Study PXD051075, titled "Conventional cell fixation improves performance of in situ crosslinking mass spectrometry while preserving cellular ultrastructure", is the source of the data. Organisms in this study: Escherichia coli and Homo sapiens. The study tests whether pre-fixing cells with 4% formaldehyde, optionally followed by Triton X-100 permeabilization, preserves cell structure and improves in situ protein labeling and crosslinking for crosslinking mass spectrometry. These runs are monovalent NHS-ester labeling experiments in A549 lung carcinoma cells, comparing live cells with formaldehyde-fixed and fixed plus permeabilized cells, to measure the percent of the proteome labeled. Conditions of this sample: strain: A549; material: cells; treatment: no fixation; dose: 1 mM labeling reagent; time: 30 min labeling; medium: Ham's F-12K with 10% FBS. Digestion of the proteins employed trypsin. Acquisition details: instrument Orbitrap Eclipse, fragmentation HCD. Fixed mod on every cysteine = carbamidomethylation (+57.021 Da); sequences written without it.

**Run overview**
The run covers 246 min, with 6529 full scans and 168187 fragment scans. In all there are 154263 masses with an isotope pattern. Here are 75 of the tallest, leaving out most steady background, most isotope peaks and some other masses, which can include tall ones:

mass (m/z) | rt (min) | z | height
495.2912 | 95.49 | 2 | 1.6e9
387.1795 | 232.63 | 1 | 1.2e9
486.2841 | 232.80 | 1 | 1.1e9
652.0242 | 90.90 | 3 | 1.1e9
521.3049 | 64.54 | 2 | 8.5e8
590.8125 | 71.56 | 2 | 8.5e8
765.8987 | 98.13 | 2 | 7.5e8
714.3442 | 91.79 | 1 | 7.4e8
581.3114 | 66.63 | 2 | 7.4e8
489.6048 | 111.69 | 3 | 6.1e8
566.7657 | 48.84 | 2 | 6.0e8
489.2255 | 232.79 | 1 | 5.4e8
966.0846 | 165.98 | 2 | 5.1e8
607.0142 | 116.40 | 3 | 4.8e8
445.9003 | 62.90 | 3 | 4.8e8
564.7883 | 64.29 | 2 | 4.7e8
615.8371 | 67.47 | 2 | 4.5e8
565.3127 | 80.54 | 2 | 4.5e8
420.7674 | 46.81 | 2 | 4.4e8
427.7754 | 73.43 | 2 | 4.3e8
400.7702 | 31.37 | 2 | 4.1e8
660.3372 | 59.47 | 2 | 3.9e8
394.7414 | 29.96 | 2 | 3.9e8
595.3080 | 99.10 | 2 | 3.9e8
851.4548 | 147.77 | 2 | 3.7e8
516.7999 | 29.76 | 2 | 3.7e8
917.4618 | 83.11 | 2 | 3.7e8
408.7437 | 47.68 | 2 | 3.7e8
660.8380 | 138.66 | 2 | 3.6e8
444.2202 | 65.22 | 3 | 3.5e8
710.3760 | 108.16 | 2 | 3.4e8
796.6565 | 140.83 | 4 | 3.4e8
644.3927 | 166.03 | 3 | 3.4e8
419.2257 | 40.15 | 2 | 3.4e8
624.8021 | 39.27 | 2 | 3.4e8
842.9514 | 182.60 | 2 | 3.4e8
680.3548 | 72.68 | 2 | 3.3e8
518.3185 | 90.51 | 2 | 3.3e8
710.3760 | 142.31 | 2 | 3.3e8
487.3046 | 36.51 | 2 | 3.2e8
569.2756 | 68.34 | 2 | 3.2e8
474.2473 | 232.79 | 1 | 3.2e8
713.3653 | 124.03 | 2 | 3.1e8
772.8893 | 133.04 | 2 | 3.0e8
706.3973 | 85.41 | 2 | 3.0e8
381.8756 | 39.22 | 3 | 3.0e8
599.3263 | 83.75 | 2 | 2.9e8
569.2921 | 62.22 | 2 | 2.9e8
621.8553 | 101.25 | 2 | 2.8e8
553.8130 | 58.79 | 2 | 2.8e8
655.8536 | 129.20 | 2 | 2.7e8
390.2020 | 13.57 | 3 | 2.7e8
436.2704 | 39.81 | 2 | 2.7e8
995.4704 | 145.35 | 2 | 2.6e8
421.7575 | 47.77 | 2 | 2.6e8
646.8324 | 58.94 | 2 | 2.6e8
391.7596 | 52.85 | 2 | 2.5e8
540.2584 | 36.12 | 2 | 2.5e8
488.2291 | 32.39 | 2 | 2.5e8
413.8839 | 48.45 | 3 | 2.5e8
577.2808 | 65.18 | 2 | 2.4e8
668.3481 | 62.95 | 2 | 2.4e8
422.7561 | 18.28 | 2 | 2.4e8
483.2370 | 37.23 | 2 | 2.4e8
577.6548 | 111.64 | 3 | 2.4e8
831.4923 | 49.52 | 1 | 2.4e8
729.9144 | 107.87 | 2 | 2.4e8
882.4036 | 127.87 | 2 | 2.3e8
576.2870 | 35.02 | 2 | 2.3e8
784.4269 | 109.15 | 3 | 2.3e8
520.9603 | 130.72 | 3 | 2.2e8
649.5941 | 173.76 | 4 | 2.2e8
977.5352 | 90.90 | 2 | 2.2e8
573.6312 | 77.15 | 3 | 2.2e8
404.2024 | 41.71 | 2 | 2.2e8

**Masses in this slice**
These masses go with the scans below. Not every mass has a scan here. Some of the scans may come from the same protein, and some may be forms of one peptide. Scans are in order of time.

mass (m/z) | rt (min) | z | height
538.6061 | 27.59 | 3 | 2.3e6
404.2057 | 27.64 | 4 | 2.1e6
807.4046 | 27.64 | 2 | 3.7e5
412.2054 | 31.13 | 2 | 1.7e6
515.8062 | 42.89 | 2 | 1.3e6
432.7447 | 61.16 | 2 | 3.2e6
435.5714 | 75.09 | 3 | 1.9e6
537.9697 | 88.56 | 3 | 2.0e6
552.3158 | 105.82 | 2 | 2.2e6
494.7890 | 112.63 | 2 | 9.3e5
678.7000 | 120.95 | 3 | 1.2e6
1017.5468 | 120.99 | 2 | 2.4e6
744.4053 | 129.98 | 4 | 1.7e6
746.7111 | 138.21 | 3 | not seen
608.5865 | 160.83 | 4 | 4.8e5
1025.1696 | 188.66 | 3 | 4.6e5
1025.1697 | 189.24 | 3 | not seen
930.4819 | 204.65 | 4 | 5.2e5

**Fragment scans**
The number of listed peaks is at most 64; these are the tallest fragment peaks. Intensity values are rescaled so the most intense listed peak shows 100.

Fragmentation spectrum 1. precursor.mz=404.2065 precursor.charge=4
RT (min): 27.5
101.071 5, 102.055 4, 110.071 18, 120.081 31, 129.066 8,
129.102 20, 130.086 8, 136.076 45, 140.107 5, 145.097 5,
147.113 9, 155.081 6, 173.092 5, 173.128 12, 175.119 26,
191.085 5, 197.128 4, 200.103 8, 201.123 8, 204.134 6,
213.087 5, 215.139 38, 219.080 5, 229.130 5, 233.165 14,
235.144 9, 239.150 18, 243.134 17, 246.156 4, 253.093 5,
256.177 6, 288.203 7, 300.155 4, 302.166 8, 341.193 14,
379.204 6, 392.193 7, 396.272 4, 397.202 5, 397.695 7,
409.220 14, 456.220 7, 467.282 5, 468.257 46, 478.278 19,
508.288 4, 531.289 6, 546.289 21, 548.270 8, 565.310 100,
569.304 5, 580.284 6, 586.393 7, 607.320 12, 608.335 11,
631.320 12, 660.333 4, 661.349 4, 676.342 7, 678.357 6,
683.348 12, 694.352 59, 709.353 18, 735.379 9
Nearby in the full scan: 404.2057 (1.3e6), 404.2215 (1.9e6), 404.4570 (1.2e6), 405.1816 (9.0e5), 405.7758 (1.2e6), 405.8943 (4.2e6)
Annotation: 147.113 [y_1+ +K], 204.134 [y_2+ +G], 341.193 [y_3+ +H], 456.220 [y_4+ +D], 569.304 [y_5+ +L], 683.348 [y_6+ +N], 256.177 [b_2+ +VR], 468.257 [b_4+ +PD], 631.320 [b_5+ +Y], 129.102 [y_1-H2O+], 130.086 [y_1-NH3+], 397.202 [y_7-H2O++], 397.695 [y_7-NH3++], 239.150 [b_2-NH3+], 120.081 [b_2-NH3++], 101.071 [Q immonium], 110.071 [H immonium], 136.076 [Y immonium]
Possible sequences:
1. VRPDYTAQNLDHGK - secure
Probably co-isolated: IEGVYAR (2+), giving 175.119 [y_1+], 243.134 [b_2+], 246.156 [y_2+], 300.155 [b_3+], 409.220 [y_3+], 508.288 [y_4+], 565.310 [y_5+], 694.352 [y_6+]

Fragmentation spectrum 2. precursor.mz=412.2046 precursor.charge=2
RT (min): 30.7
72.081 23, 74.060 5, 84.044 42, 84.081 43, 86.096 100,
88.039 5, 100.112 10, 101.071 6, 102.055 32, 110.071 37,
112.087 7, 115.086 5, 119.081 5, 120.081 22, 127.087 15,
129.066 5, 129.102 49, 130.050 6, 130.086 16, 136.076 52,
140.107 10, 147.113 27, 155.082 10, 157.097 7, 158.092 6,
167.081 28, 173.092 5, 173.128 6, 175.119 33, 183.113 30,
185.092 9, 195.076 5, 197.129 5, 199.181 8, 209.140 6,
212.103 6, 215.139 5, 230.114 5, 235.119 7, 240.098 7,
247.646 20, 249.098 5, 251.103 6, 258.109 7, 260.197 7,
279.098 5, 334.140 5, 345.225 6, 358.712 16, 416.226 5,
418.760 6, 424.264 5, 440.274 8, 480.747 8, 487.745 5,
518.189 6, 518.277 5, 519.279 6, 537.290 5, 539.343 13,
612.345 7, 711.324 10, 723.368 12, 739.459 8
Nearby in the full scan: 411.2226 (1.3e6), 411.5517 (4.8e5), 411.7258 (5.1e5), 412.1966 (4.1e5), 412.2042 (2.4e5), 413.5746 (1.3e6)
Annotation: 175.119 [y_1+ +R], 158.092 [y_1-NH3+], 74.060 [a_1+], 84.044 [Q-NH3 immonium], 101.071 [Q immonium], 112.087 [R-NH3 immonium], 136.076 [Y immonium]
Possible sequences:
1. TYQQAGR - outside chance

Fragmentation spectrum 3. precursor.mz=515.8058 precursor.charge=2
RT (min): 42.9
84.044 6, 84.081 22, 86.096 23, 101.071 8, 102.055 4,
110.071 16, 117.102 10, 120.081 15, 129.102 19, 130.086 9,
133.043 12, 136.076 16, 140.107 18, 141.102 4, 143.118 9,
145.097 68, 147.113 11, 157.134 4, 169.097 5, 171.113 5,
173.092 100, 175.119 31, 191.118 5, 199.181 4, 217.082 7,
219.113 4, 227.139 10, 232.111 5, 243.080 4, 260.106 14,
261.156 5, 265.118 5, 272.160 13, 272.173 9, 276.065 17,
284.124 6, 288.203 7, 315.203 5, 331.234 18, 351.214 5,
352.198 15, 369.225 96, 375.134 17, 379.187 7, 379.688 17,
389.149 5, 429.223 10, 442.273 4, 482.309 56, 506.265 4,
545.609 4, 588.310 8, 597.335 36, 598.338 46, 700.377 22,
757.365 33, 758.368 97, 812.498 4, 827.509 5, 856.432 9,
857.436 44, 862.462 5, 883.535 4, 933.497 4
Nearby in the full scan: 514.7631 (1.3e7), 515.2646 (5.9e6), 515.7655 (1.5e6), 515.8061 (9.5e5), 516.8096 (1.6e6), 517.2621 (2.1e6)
Annotation: 147.113 [y_1+ +K], 331.234 [y_2+ +K(+56.03)], 272.160 [y_4++ +PD], 812.498 [y_6+ +IR], 883.535 [y_7+ +A], 442.273 [y_7++], 219.113 [b_2+ +FA], 700.377 [b_6+], 129.102 [y_1-H2O+], 130.086 [y_1-NH3+], 191.118 [a_2+], 84.081 [K-NH3 immonium], 86.096 [L/I immonium], 120.081 [F immonium]
Possible sequences:
1. FAIRPDK(+56.03)K - uncertain

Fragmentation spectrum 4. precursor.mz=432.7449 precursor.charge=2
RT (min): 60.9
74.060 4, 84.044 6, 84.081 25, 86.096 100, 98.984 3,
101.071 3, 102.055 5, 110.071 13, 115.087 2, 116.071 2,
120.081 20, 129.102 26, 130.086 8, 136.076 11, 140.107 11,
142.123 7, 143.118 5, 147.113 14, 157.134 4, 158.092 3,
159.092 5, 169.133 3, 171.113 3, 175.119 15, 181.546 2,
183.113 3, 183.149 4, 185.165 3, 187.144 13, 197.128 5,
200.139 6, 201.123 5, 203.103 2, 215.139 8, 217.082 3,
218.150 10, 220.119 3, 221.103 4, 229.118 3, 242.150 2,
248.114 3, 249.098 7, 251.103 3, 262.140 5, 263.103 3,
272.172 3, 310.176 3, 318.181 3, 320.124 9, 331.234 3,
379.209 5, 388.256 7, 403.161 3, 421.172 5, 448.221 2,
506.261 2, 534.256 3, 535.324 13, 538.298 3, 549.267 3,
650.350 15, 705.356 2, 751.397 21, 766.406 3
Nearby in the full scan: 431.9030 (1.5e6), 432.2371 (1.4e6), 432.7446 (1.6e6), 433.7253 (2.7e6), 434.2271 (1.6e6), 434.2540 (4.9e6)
Annotation: 147.113 [y_1+ +K], 218.150 [y_2+ +A], 331.234 [y_3+ +L], 388.256 [y_4+ +G], 535.324 [y_5+ +F], 650.350 [y_6+ +D], 751.397 [y_7+ +T], 215.139 [b_2+ +IT], 534.256 [b_5+ +DFG], 129.102 [y_1-H2O+], 130.086 [y_1-NH3+], 200.139 [y_2-H2O+], 201.123 [y_2-NH3+], 197.128 [b_2-H2O+], 187.144 [a_2+], 506.261 [a_5+], 143.118 [internal GL-CO], 171.113 [internal GL], 217.082 [internal TD], 263.103 [internal DF], 318.181 [internal FGL], 320.124 [internal DFG], 421.172 [internal TDFG], 74.060 [T immonium], 84.081 [K-NH3 immonium], 86.096 [L/I immonium], 120.081 [F immonium]
Possible sequences:
1. ITDFGLAK - secure
Probably co-isolated: LQHPLGVTWDK (3+), giving 242.150 [b_2+], 262.140 [y_2+], 379.209 [b_3+], 448.221 [y_3+], 549.267 [y_4+], 705.356 [y_6+]

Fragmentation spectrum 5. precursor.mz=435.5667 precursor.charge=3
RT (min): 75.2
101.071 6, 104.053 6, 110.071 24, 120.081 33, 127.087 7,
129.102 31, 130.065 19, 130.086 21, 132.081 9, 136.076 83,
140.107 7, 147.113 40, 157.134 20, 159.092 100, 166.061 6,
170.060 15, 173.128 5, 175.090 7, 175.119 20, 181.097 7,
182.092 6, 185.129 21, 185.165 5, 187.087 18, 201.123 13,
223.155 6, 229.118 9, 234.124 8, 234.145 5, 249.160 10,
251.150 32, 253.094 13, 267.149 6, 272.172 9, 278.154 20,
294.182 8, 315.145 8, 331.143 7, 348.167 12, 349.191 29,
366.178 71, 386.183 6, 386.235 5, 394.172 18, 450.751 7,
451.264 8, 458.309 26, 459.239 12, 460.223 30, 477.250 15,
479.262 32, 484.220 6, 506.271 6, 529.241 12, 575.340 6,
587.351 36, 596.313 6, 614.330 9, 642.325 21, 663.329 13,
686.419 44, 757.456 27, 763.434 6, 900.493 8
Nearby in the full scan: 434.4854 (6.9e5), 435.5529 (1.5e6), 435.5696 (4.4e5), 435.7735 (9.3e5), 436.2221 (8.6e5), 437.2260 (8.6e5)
Annotation: 147.113 [y_1+ +K], 575.340 [b_4+], 386.235 [b_6++ +VP], 900.493 [b_7+ +E], 450.751 [b_7++], 129.102 [y_1-H2O+], 130.086 [y_1-NH3+], 506.271 [b_8-H2O++], 157.134 [a_1+], 120.081 [F immonium]
Possible sequences:
1. K(+56.03)RSFVPEEEK - outside chance

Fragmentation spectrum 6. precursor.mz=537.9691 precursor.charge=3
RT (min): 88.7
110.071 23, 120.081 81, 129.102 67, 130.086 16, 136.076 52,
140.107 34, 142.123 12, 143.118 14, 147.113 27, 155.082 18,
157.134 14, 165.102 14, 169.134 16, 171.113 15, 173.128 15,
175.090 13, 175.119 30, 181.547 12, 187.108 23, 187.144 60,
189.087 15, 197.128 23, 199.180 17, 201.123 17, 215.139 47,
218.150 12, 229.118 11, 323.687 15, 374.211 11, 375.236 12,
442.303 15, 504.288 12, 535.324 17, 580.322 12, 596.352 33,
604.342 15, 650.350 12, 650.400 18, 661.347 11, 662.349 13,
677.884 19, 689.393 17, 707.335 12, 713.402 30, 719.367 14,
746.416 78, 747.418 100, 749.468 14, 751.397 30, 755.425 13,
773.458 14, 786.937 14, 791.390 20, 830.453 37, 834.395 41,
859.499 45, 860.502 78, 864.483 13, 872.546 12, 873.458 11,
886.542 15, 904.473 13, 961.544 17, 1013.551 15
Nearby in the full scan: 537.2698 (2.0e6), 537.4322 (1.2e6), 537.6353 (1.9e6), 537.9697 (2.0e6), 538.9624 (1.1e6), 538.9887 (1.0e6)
Annotation: 147.113 [y_1+ +K], 218.150 [y_2+ +A], 535.324 [y_5+ +FGL], 650.350 [y_6+ +D], 751.397 [y_7+ +T], 864.483 [y_8+ +I], 755.425 [y_13++], 747.418 [b_6+], 374.211 [b_6++], 860.502 [b_7+ +I], 961.544 [b_8+ +T], 129.102 [y_1-H2O+], 130.086 [y_1-NH3+], 201.123 [y_2-NH3+], 746.416 [y_13-H2O++], 171.113 [a_2+], 110.071 [H immonium], 120.081 [F immonium]
Possible sequences:
1. TPQHVK(+56.03)ITDFGLAK with an M+1 precursor - probable

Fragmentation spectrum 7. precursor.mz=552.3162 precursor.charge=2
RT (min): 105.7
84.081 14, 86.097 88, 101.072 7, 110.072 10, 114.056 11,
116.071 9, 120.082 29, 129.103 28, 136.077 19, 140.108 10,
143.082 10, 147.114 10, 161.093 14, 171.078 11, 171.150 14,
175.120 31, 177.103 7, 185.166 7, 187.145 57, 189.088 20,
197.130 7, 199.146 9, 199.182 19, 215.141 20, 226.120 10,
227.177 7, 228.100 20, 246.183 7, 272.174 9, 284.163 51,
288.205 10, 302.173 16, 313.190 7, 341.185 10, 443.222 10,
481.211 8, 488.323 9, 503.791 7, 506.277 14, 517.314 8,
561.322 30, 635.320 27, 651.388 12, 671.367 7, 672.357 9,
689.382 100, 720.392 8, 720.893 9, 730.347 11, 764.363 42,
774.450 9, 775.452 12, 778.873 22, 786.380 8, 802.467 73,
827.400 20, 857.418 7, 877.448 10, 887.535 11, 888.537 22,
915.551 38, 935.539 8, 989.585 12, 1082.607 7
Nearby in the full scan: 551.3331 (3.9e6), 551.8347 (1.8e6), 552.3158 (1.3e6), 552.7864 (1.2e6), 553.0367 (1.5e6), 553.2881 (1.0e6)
Annotation: 175.120 [y_1+ +R], 288.205 [y_2+ +I], 561.322 [y_4+ +CL], 689.382 [y_5+ +Q], 802.467 [y_6+ +I], 915.551 [y_7+ +L], 189.088 [b_2+ +ST], 302.173 [b_3+ +L], 672.357 [y_5-NH3+], 171.078 [b_2-H2O+], 284.163 [b_3-H2O+], 161.093 [a_2+], 187.145 [internal TL-CO], 197.130 [internal TL-H2O], 199.182 [internal LI-CO], 215.141 [internal TL], 227.177 [internal LI], 86.097 [L/I immonium], 101.072 [Q immonium]
Possible sequences:
1. STLIQCLIR - secure

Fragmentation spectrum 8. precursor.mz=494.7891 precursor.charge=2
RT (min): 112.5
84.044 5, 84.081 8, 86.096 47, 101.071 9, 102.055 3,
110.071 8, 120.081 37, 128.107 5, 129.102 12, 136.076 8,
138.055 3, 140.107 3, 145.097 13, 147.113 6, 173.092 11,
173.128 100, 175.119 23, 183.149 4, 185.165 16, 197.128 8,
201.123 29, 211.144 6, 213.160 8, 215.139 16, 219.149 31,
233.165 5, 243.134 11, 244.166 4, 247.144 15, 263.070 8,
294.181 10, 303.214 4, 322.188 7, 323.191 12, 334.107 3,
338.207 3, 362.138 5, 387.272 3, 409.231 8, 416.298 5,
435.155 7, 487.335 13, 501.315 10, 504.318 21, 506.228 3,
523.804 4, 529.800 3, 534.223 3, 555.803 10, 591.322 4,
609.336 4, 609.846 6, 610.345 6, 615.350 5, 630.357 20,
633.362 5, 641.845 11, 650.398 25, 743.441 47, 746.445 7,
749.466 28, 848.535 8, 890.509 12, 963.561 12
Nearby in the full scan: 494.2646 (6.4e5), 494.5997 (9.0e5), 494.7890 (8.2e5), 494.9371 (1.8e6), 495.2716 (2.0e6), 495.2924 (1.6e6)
Annotation: 147.113 [y_1+ +K], 294.181 [y_2+ +F], 504.318 [y_4+ +PL], 633.362 [y_5+ +E], 746.445 [y_6+ +L], 243.134 [b_2+ +EL], 129.102 [y_1-H2O+], 615.350 [y_5-H2O+], 338.207 [b_3-H2O+], 102.055 [a_1+], 215.139 [a_2+], 84.044 [E-H2O immonium], 84.081 [K-NH3 immonium], 86.096 [L/I immonium], 120.081 [F immonium]
Possible sequences:
1. ELLEPLFK - secure
Probably co-isolated: TVTAM(+15.99)DVVYALKR (3+), giving 175.119 [y_1+], 201.123 [b_2+], 303.214 [y_2+], 416.298 [y_3+], 487.335 [y_4+], 650.398 [y_5+], 749.466 [y_6+], 848.535 [y_7+], 963.561 [y_8+]

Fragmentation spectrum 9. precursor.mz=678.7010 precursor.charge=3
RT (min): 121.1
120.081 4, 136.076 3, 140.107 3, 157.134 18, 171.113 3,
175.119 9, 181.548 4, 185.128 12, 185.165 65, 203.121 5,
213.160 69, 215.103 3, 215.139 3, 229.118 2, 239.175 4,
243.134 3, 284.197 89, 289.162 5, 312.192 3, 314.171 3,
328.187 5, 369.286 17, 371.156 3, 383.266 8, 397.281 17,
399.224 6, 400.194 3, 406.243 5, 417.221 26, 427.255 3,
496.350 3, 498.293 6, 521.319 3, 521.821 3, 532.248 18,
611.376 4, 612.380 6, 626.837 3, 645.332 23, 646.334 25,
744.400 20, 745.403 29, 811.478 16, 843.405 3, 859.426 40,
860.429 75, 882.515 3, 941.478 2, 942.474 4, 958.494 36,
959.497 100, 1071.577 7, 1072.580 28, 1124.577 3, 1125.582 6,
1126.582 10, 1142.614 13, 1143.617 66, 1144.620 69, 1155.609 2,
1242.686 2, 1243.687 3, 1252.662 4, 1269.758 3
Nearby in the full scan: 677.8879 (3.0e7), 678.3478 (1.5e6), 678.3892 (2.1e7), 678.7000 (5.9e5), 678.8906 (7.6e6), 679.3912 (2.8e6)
Annotation: 175.119 [y_1+ +R], 811.478 [y_7+], 406.243 [y_7++], 882.515 [y_8+ +A], 1155.609 [y_11+ +SGE], 1252.662 [y_12+ +P], 626.837 [y_12++], 243.134 [b_2+ +EL], 215.139 [a_2+]
Possible sequences:
1. ELVEPLTPSGEAPNQALLR - probable
Probably co-isolated: LVAIVDVIDQNR (2+), giving 213.160 [b_2+], 284.197 [b_3+], 289.162 [y_2+], 397.281 [b_4+], 417.221 [y_3+], 496.350 [b_5+], 532.248 [y_4+], 611.376 [b_6+], 645.332 [y_5+], 744.400 [y_6+], 859.426 [y_7+], 958.494 [y_8+], 1071.577 [y_9+], 1142.614 [y_10+]

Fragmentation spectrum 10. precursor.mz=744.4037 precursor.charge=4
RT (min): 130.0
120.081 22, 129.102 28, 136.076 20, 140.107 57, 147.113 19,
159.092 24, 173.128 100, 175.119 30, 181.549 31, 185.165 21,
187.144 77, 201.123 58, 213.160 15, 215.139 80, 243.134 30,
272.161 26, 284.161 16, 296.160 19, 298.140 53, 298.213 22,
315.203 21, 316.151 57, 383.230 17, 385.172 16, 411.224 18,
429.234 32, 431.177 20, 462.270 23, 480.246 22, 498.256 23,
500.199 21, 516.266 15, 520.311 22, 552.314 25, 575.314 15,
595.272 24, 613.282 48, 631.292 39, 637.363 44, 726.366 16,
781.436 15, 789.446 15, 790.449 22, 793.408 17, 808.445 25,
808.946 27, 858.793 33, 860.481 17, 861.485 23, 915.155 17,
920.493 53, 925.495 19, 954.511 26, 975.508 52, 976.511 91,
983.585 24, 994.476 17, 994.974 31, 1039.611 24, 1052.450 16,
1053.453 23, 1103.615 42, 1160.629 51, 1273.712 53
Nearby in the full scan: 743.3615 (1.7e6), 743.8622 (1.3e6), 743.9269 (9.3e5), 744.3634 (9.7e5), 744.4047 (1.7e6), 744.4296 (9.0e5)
Annotation: 147.113 [y_1+ +K], 462.270 [y_4+ +PAF], 858.793 [y_23+++], 925.495 [y_25+++ +TV], 201.123 [b_2+ +SI], 129.102 [y_1-H2O+], 284.161 [b_3-H2O+], 383.230 [b_4-H2O+], 173.128 [a_2+], 120.081 [F immonium]
Possible sequences:
1. SITVTQDEGIRPSTTMEGLAK(+56.03)LKPAFK - outside chance
2. SITVTQDEGIRPSTTMEGLAKLK(+56.03)PAFK - outside chance
The fragments leave the site open.

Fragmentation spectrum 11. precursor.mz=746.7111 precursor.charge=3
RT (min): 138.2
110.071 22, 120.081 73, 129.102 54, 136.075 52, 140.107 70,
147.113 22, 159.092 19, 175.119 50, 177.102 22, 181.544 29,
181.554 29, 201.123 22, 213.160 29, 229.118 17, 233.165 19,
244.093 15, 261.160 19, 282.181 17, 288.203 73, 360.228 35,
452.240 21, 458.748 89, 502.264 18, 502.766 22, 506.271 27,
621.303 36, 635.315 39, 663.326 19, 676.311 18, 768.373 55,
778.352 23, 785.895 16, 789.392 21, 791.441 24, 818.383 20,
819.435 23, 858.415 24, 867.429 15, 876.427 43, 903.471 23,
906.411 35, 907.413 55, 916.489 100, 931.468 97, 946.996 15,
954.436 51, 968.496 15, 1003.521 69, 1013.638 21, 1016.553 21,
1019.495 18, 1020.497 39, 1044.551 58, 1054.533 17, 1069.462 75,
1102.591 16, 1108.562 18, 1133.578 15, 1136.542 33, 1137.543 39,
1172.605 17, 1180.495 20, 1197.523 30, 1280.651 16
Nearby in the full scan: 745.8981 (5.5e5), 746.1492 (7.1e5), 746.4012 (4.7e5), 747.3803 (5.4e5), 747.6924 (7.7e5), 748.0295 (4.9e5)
Annotation: 175.119 [y_1+ +R], 506.271 [y_4+ +SPF], 635.315 [y_5+ +E], 819.435 [y_6+ +K(+56.03)], 916.489 [y_7+ +P], 458.748 [y_7++], 1003.521 [y_8+ +S], 502.264 [y_8++], 1102.591 [y_9+ +V], 229.118 [b_2+ +VE], 676.311 [b_5+ +YHF], 789.392 [b_6+ +L], 876.427 [b_7+ +S], 1136.542 [b_9+ +PY], 858.415 [b_7-H2O+], 201.123 [a_2+], 110.071 [H immonium], 120.081 [F immonium], 136.075 [Y immonium], 1137.543 [b_9+ 13C]
Possible sequences:
1. VEYHFLSPYVSPK(+56.03)ESPFR - probable

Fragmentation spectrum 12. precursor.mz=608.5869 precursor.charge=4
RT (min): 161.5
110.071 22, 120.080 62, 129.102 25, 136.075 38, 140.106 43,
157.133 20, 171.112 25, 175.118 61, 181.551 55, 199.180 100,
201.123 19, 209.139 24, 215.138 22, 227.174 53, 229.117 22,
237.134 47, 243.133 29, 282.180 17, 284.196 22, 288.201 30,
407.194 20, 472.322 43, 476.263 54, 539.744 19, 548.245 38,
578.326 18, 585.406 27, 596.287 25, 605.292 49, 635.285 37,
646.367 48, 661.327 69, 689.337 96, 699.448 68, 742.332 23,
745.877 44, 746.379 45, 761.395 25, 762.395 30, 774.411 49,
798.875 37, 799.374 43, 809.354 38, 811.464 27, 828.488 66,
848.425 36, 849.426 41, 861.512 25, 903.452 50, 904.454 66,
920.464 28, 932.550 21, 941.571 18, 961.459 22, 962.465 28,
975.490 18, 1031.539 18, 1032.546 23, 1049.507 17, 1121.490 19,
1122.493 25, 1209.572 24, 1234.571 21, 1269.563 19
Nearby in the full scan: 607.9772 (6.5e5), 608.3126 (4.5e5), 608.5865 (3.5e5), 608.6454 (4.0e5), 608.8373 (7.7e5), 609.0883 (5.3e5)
Annotation: 175.118 [y_1+ +R], 288.201 [y_2+ +L], 472.322 [y_3+ +K(+56.03)], 585.406 [y_4+ +L], 699.448 [y_5+ +N], 828.488 [y_6+ +E], 941.571 [y_7+ +L], 237.134 [b_2+ +HV], 1209.572 [b_11+], 605.292 [b_11++], 689.337 [b_13++ +PA], 745.877 [b_14++ +L], 811.464 [y_6-NH3+], 539.744 [b_10-H2O++], 596.287 [b_11-H2O++], 209.139 [a_2+], 282.180 [internal LPA], 110.071 [H immonium], 120.080 [F immonium], 746.379 [b_14++ 13C]
Possible sequences:
1. HVFWGSGSHTLPALLENLK(+56.03)LR - probable

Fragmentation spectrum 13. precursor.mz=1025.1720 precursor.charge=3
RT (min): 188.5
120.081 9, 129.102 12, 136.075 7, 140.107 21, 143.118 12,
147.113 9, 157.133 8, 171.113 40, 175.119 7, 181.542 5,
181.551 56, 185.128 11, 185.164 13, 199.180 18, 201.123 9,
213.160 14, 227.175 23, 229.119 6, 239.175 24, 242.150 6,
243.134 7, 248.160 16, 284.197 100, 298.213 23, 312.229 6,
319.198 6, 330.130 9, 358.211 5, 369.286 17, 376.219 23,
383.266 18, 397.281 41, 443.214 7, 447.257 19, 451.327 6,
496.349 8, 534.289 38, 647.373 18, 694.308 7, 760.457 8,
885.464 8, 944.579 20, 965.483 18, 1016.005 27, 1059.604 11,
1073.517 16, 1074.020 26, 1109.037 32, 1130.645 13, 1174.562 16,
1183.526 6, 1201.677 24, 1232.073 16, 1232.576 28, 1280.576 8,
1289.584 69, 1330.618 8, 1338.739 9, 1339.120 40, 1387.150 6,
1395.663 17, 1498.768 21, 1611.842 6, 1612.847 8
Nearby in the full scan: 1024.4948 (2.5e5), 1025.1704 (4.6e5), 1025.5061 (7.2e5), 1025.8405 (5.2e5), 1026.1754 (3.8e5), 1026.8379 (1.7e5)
Annotation: 147.113 [y_1+ +K], 248.160 [y_2+ +T], 319.198 [y_3+ +A], 376.219 [y_4+ +G], 447.257 [y_5+ +A], 534.289 [y_6+ +S], 647.373 [y_7+ +L], 760.457 [y_8+ +L], 944.579 [y_9+ +K(+56.03)], 1059.604 [y_10+ +D], 1130.645 [y_11+ +A], 1201.677 [y_12+ +A], 1338.739 [y_13+ +H], 1498.768 [y_14+ +C], 1611.842 [y_15+ +I], 885.464 [y_17++ +GT], 965.483 [y_18++ +C], 1016.005 [y_19++ +T], 1073.517 [y_20++ +D], 1109.037 [y_21++ +A], 1174.562 [y_22++ +M], 1232.073 [y_23++ +D], 1289.584 [y_24++ +D], 1339.120 [y_25++ +V], 1395.663 [y_26++ +L], 171.113 [b_2+ +VA], 284.197 [b_3+ +I], 397.281 [b_4+ +L], 496.349 [b_5+ +V], 129.102 [y_1-H2O+], 358.211 [y_4-H2O+], 1280.576 [y_24-H2O++], 1387.150 [y_26-NH3++], 143.118 [a_2+], 369.286 [a_4+], 157.133 [internal AI-CO], 185.128 [internal AI], 185.164 [internal LV-CO], 199.180 [internal IL-CO], 201.123 [internal LS], 213.160 [internal LV], 227.175 [internal IL], 298.213 [internal K(+56.03)L], 330.130 [internal VDD], 443.214 [internal LVDD], 1074.020 [y_20++ 13C], 1232.576 [y_23++ 13C], 1612.847 [y_15+ 13C]
Possible sequences:
1. VAILVDDMADTCGTICHAADK(+56.03)LLSAGATK - probable

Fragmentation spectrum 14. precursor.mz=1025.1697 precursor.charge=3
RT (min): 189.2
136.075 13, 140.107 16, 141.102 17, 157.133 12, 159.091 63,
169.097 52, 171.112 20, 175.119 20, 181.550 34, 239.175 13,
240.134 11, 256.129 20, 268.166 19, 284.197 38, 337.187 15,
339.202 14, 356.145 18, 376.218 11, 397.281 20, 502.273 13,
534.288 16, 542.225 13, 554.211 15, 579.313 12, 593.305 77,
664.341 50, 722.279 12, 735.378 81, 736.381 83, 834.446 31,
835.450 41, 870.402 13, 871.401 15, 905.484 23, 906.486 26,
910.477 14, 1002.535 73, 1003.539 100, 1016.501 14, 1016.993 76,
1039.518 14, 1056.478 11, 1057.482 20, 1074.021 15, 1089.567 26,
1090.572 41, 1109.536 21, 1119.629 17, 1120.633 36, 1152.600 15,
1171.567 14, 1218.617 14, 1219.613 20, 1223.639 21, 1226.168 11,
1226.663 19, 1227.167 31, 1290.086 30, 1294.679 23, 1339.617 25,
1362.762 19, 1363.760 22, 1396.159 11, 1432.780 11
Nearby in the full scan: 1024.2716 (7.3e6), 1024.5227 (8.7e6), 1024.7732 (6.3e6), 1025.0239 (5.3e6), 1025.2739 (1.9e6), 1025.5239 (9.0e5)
Same neutral mass and time as scan 13, whose b_2+, b_3+, b_4+, y_4+ and y_6+ recur. So it is probably the same peptide, although on its own this scan gives no match.
Annotation: none made
Possible sequences: unassigned

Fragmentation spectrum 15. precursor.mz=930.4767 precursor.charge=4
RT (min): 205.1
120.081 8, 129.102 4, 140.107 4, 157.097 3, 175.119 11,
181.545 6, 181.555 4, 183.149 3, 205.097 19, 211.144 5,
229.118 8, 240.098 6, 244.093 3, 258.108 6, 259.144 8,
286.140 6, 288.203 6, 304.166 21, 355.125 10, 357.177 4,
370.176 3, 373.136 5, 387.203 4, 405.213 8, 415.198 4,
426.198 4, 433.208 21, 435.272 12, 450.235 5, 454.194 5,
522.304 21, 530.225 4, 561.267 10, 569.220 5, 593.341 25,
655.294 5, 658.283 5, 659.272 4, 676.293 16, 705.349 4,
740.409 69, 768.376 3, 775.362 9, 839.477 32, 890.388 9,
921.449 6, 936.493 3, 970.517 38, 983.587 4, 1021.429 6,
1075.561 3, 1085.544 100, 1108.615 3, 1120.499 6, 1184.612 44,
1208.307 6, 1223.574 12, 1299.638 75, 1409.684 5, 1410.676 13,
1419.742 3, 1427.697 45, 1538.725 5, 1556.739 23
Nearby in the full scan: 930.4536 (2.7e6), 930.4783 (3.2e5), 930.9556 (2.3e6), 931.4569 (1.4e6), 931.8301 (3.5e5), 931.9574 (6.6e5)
Annotation: 175.119 [y_1+ +R], 288.203 [y_2+ +L], 1223.574 [y_11+], 936.493 [b_8+], 1419.742 [b_12+], 1085.544 [b_19-NH3++], 120.081 [F immonium]
Possible sequences:
1. ELAPQFHIPWSIPLEAEDIPIVPTTSGTMMELR - uncertain
Probably co-isolated: FGVEQDVDMVFASFIR (2+), giving 205.097 [b_2+], 304.166 [b_3+], 433.208 [b_4+], 435.272 [y_3+], 522.304 [y_4+], 561.267 [b_5+], 593.341 [y_5+], 676.293 [b_6+], 740.409 [y_6+], 775.362 [b_7+], 839.477 [y_7+], 890.388 [b_8+], 970.517 [y_8+], 1021.429 [b_9+], 1120.499 [b_10+], 1184.612 [y_10+], 1299.638 [y_11+], 1427.697 [y_12+], 1556.739 [y_13+]

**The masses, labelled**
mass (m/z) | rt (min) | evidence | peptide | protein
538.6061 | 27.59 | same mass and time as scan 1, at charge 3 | VRPDYTAQNLDHGK | MRPS34
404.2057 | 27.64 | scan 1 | VRPDYTAQNLDHGK | MRPS34
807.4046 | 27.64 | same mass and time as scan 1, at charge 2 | VRPDYTAQNLDHGK | MRPS34
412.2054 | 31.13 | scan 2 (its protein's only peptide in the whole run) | TYQQAGR (only a guess) | yniB, if the peptide is right (rests on one peptide)
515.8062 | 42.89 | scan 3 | FAIRPDK(+56.03)K (only a guess) | CYB5R3, if the peptide is right
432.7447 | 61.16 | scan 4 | ITDFGLAK | EGFR
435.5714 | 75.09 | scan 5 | K(+56.03)RSFVPEEEK (only a guess) | PHF14, if the peptide is right
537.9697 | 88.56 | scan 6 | TPQHVK(+56.03)ITDFGLAK with an M+1 precursor | EGFR
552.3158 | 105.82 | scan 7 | STLIQCLIR | BMS1
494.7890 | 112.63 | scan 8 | ELLEPLFK | ERLEC1
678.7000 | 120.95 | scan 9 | ELVEPLTPSGEAPNQALLR | EGFR
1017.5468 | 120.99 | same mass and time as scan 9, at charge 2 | ELVEPLTPSGEAPNQALLR | EGFR
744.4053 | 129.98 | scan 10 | SITVTQDEGIRPSTTMEGLAK(+56.03)LKPAFK (only a guess) | ACAA1, if the peptide is right
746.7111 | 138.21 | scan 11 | VEYHFLSPYVSPK(+56.03)ESPFR | TFRC
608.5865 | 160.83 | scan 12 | HVFWGSGSHTLPALLENLK(+56.03)LR | TFRC
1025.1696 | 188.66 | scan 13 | VAILVDDMADTCGTICHAADK(+56.03)LLSAGATK | PRPS2
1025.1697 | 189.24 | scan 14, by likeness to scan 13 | VAILVDDMADTCGTICHAADK(+56.03)LLSAGATK | PRPS2
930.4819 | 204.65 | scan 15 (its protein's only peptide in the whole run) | ELAPQFHIPWSIPLEAEDIPIVPTTSGTMMELR (uncertain) | PPIP5K2, if the peptide is right (rests on one peptide)

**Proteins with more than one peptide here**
- Scans 4, 6 and 9: 3 peptides of Epidermal growth factor receptor (EGFR, P00533). These scans cover residues 687-705 and 847-860 of its 1210 residues.
- Scans 11 and 12: 2 peptides of Transferrin receptor protein 1 (TFRC, P02786). These scans cover residues 681-719 of its 760 residues.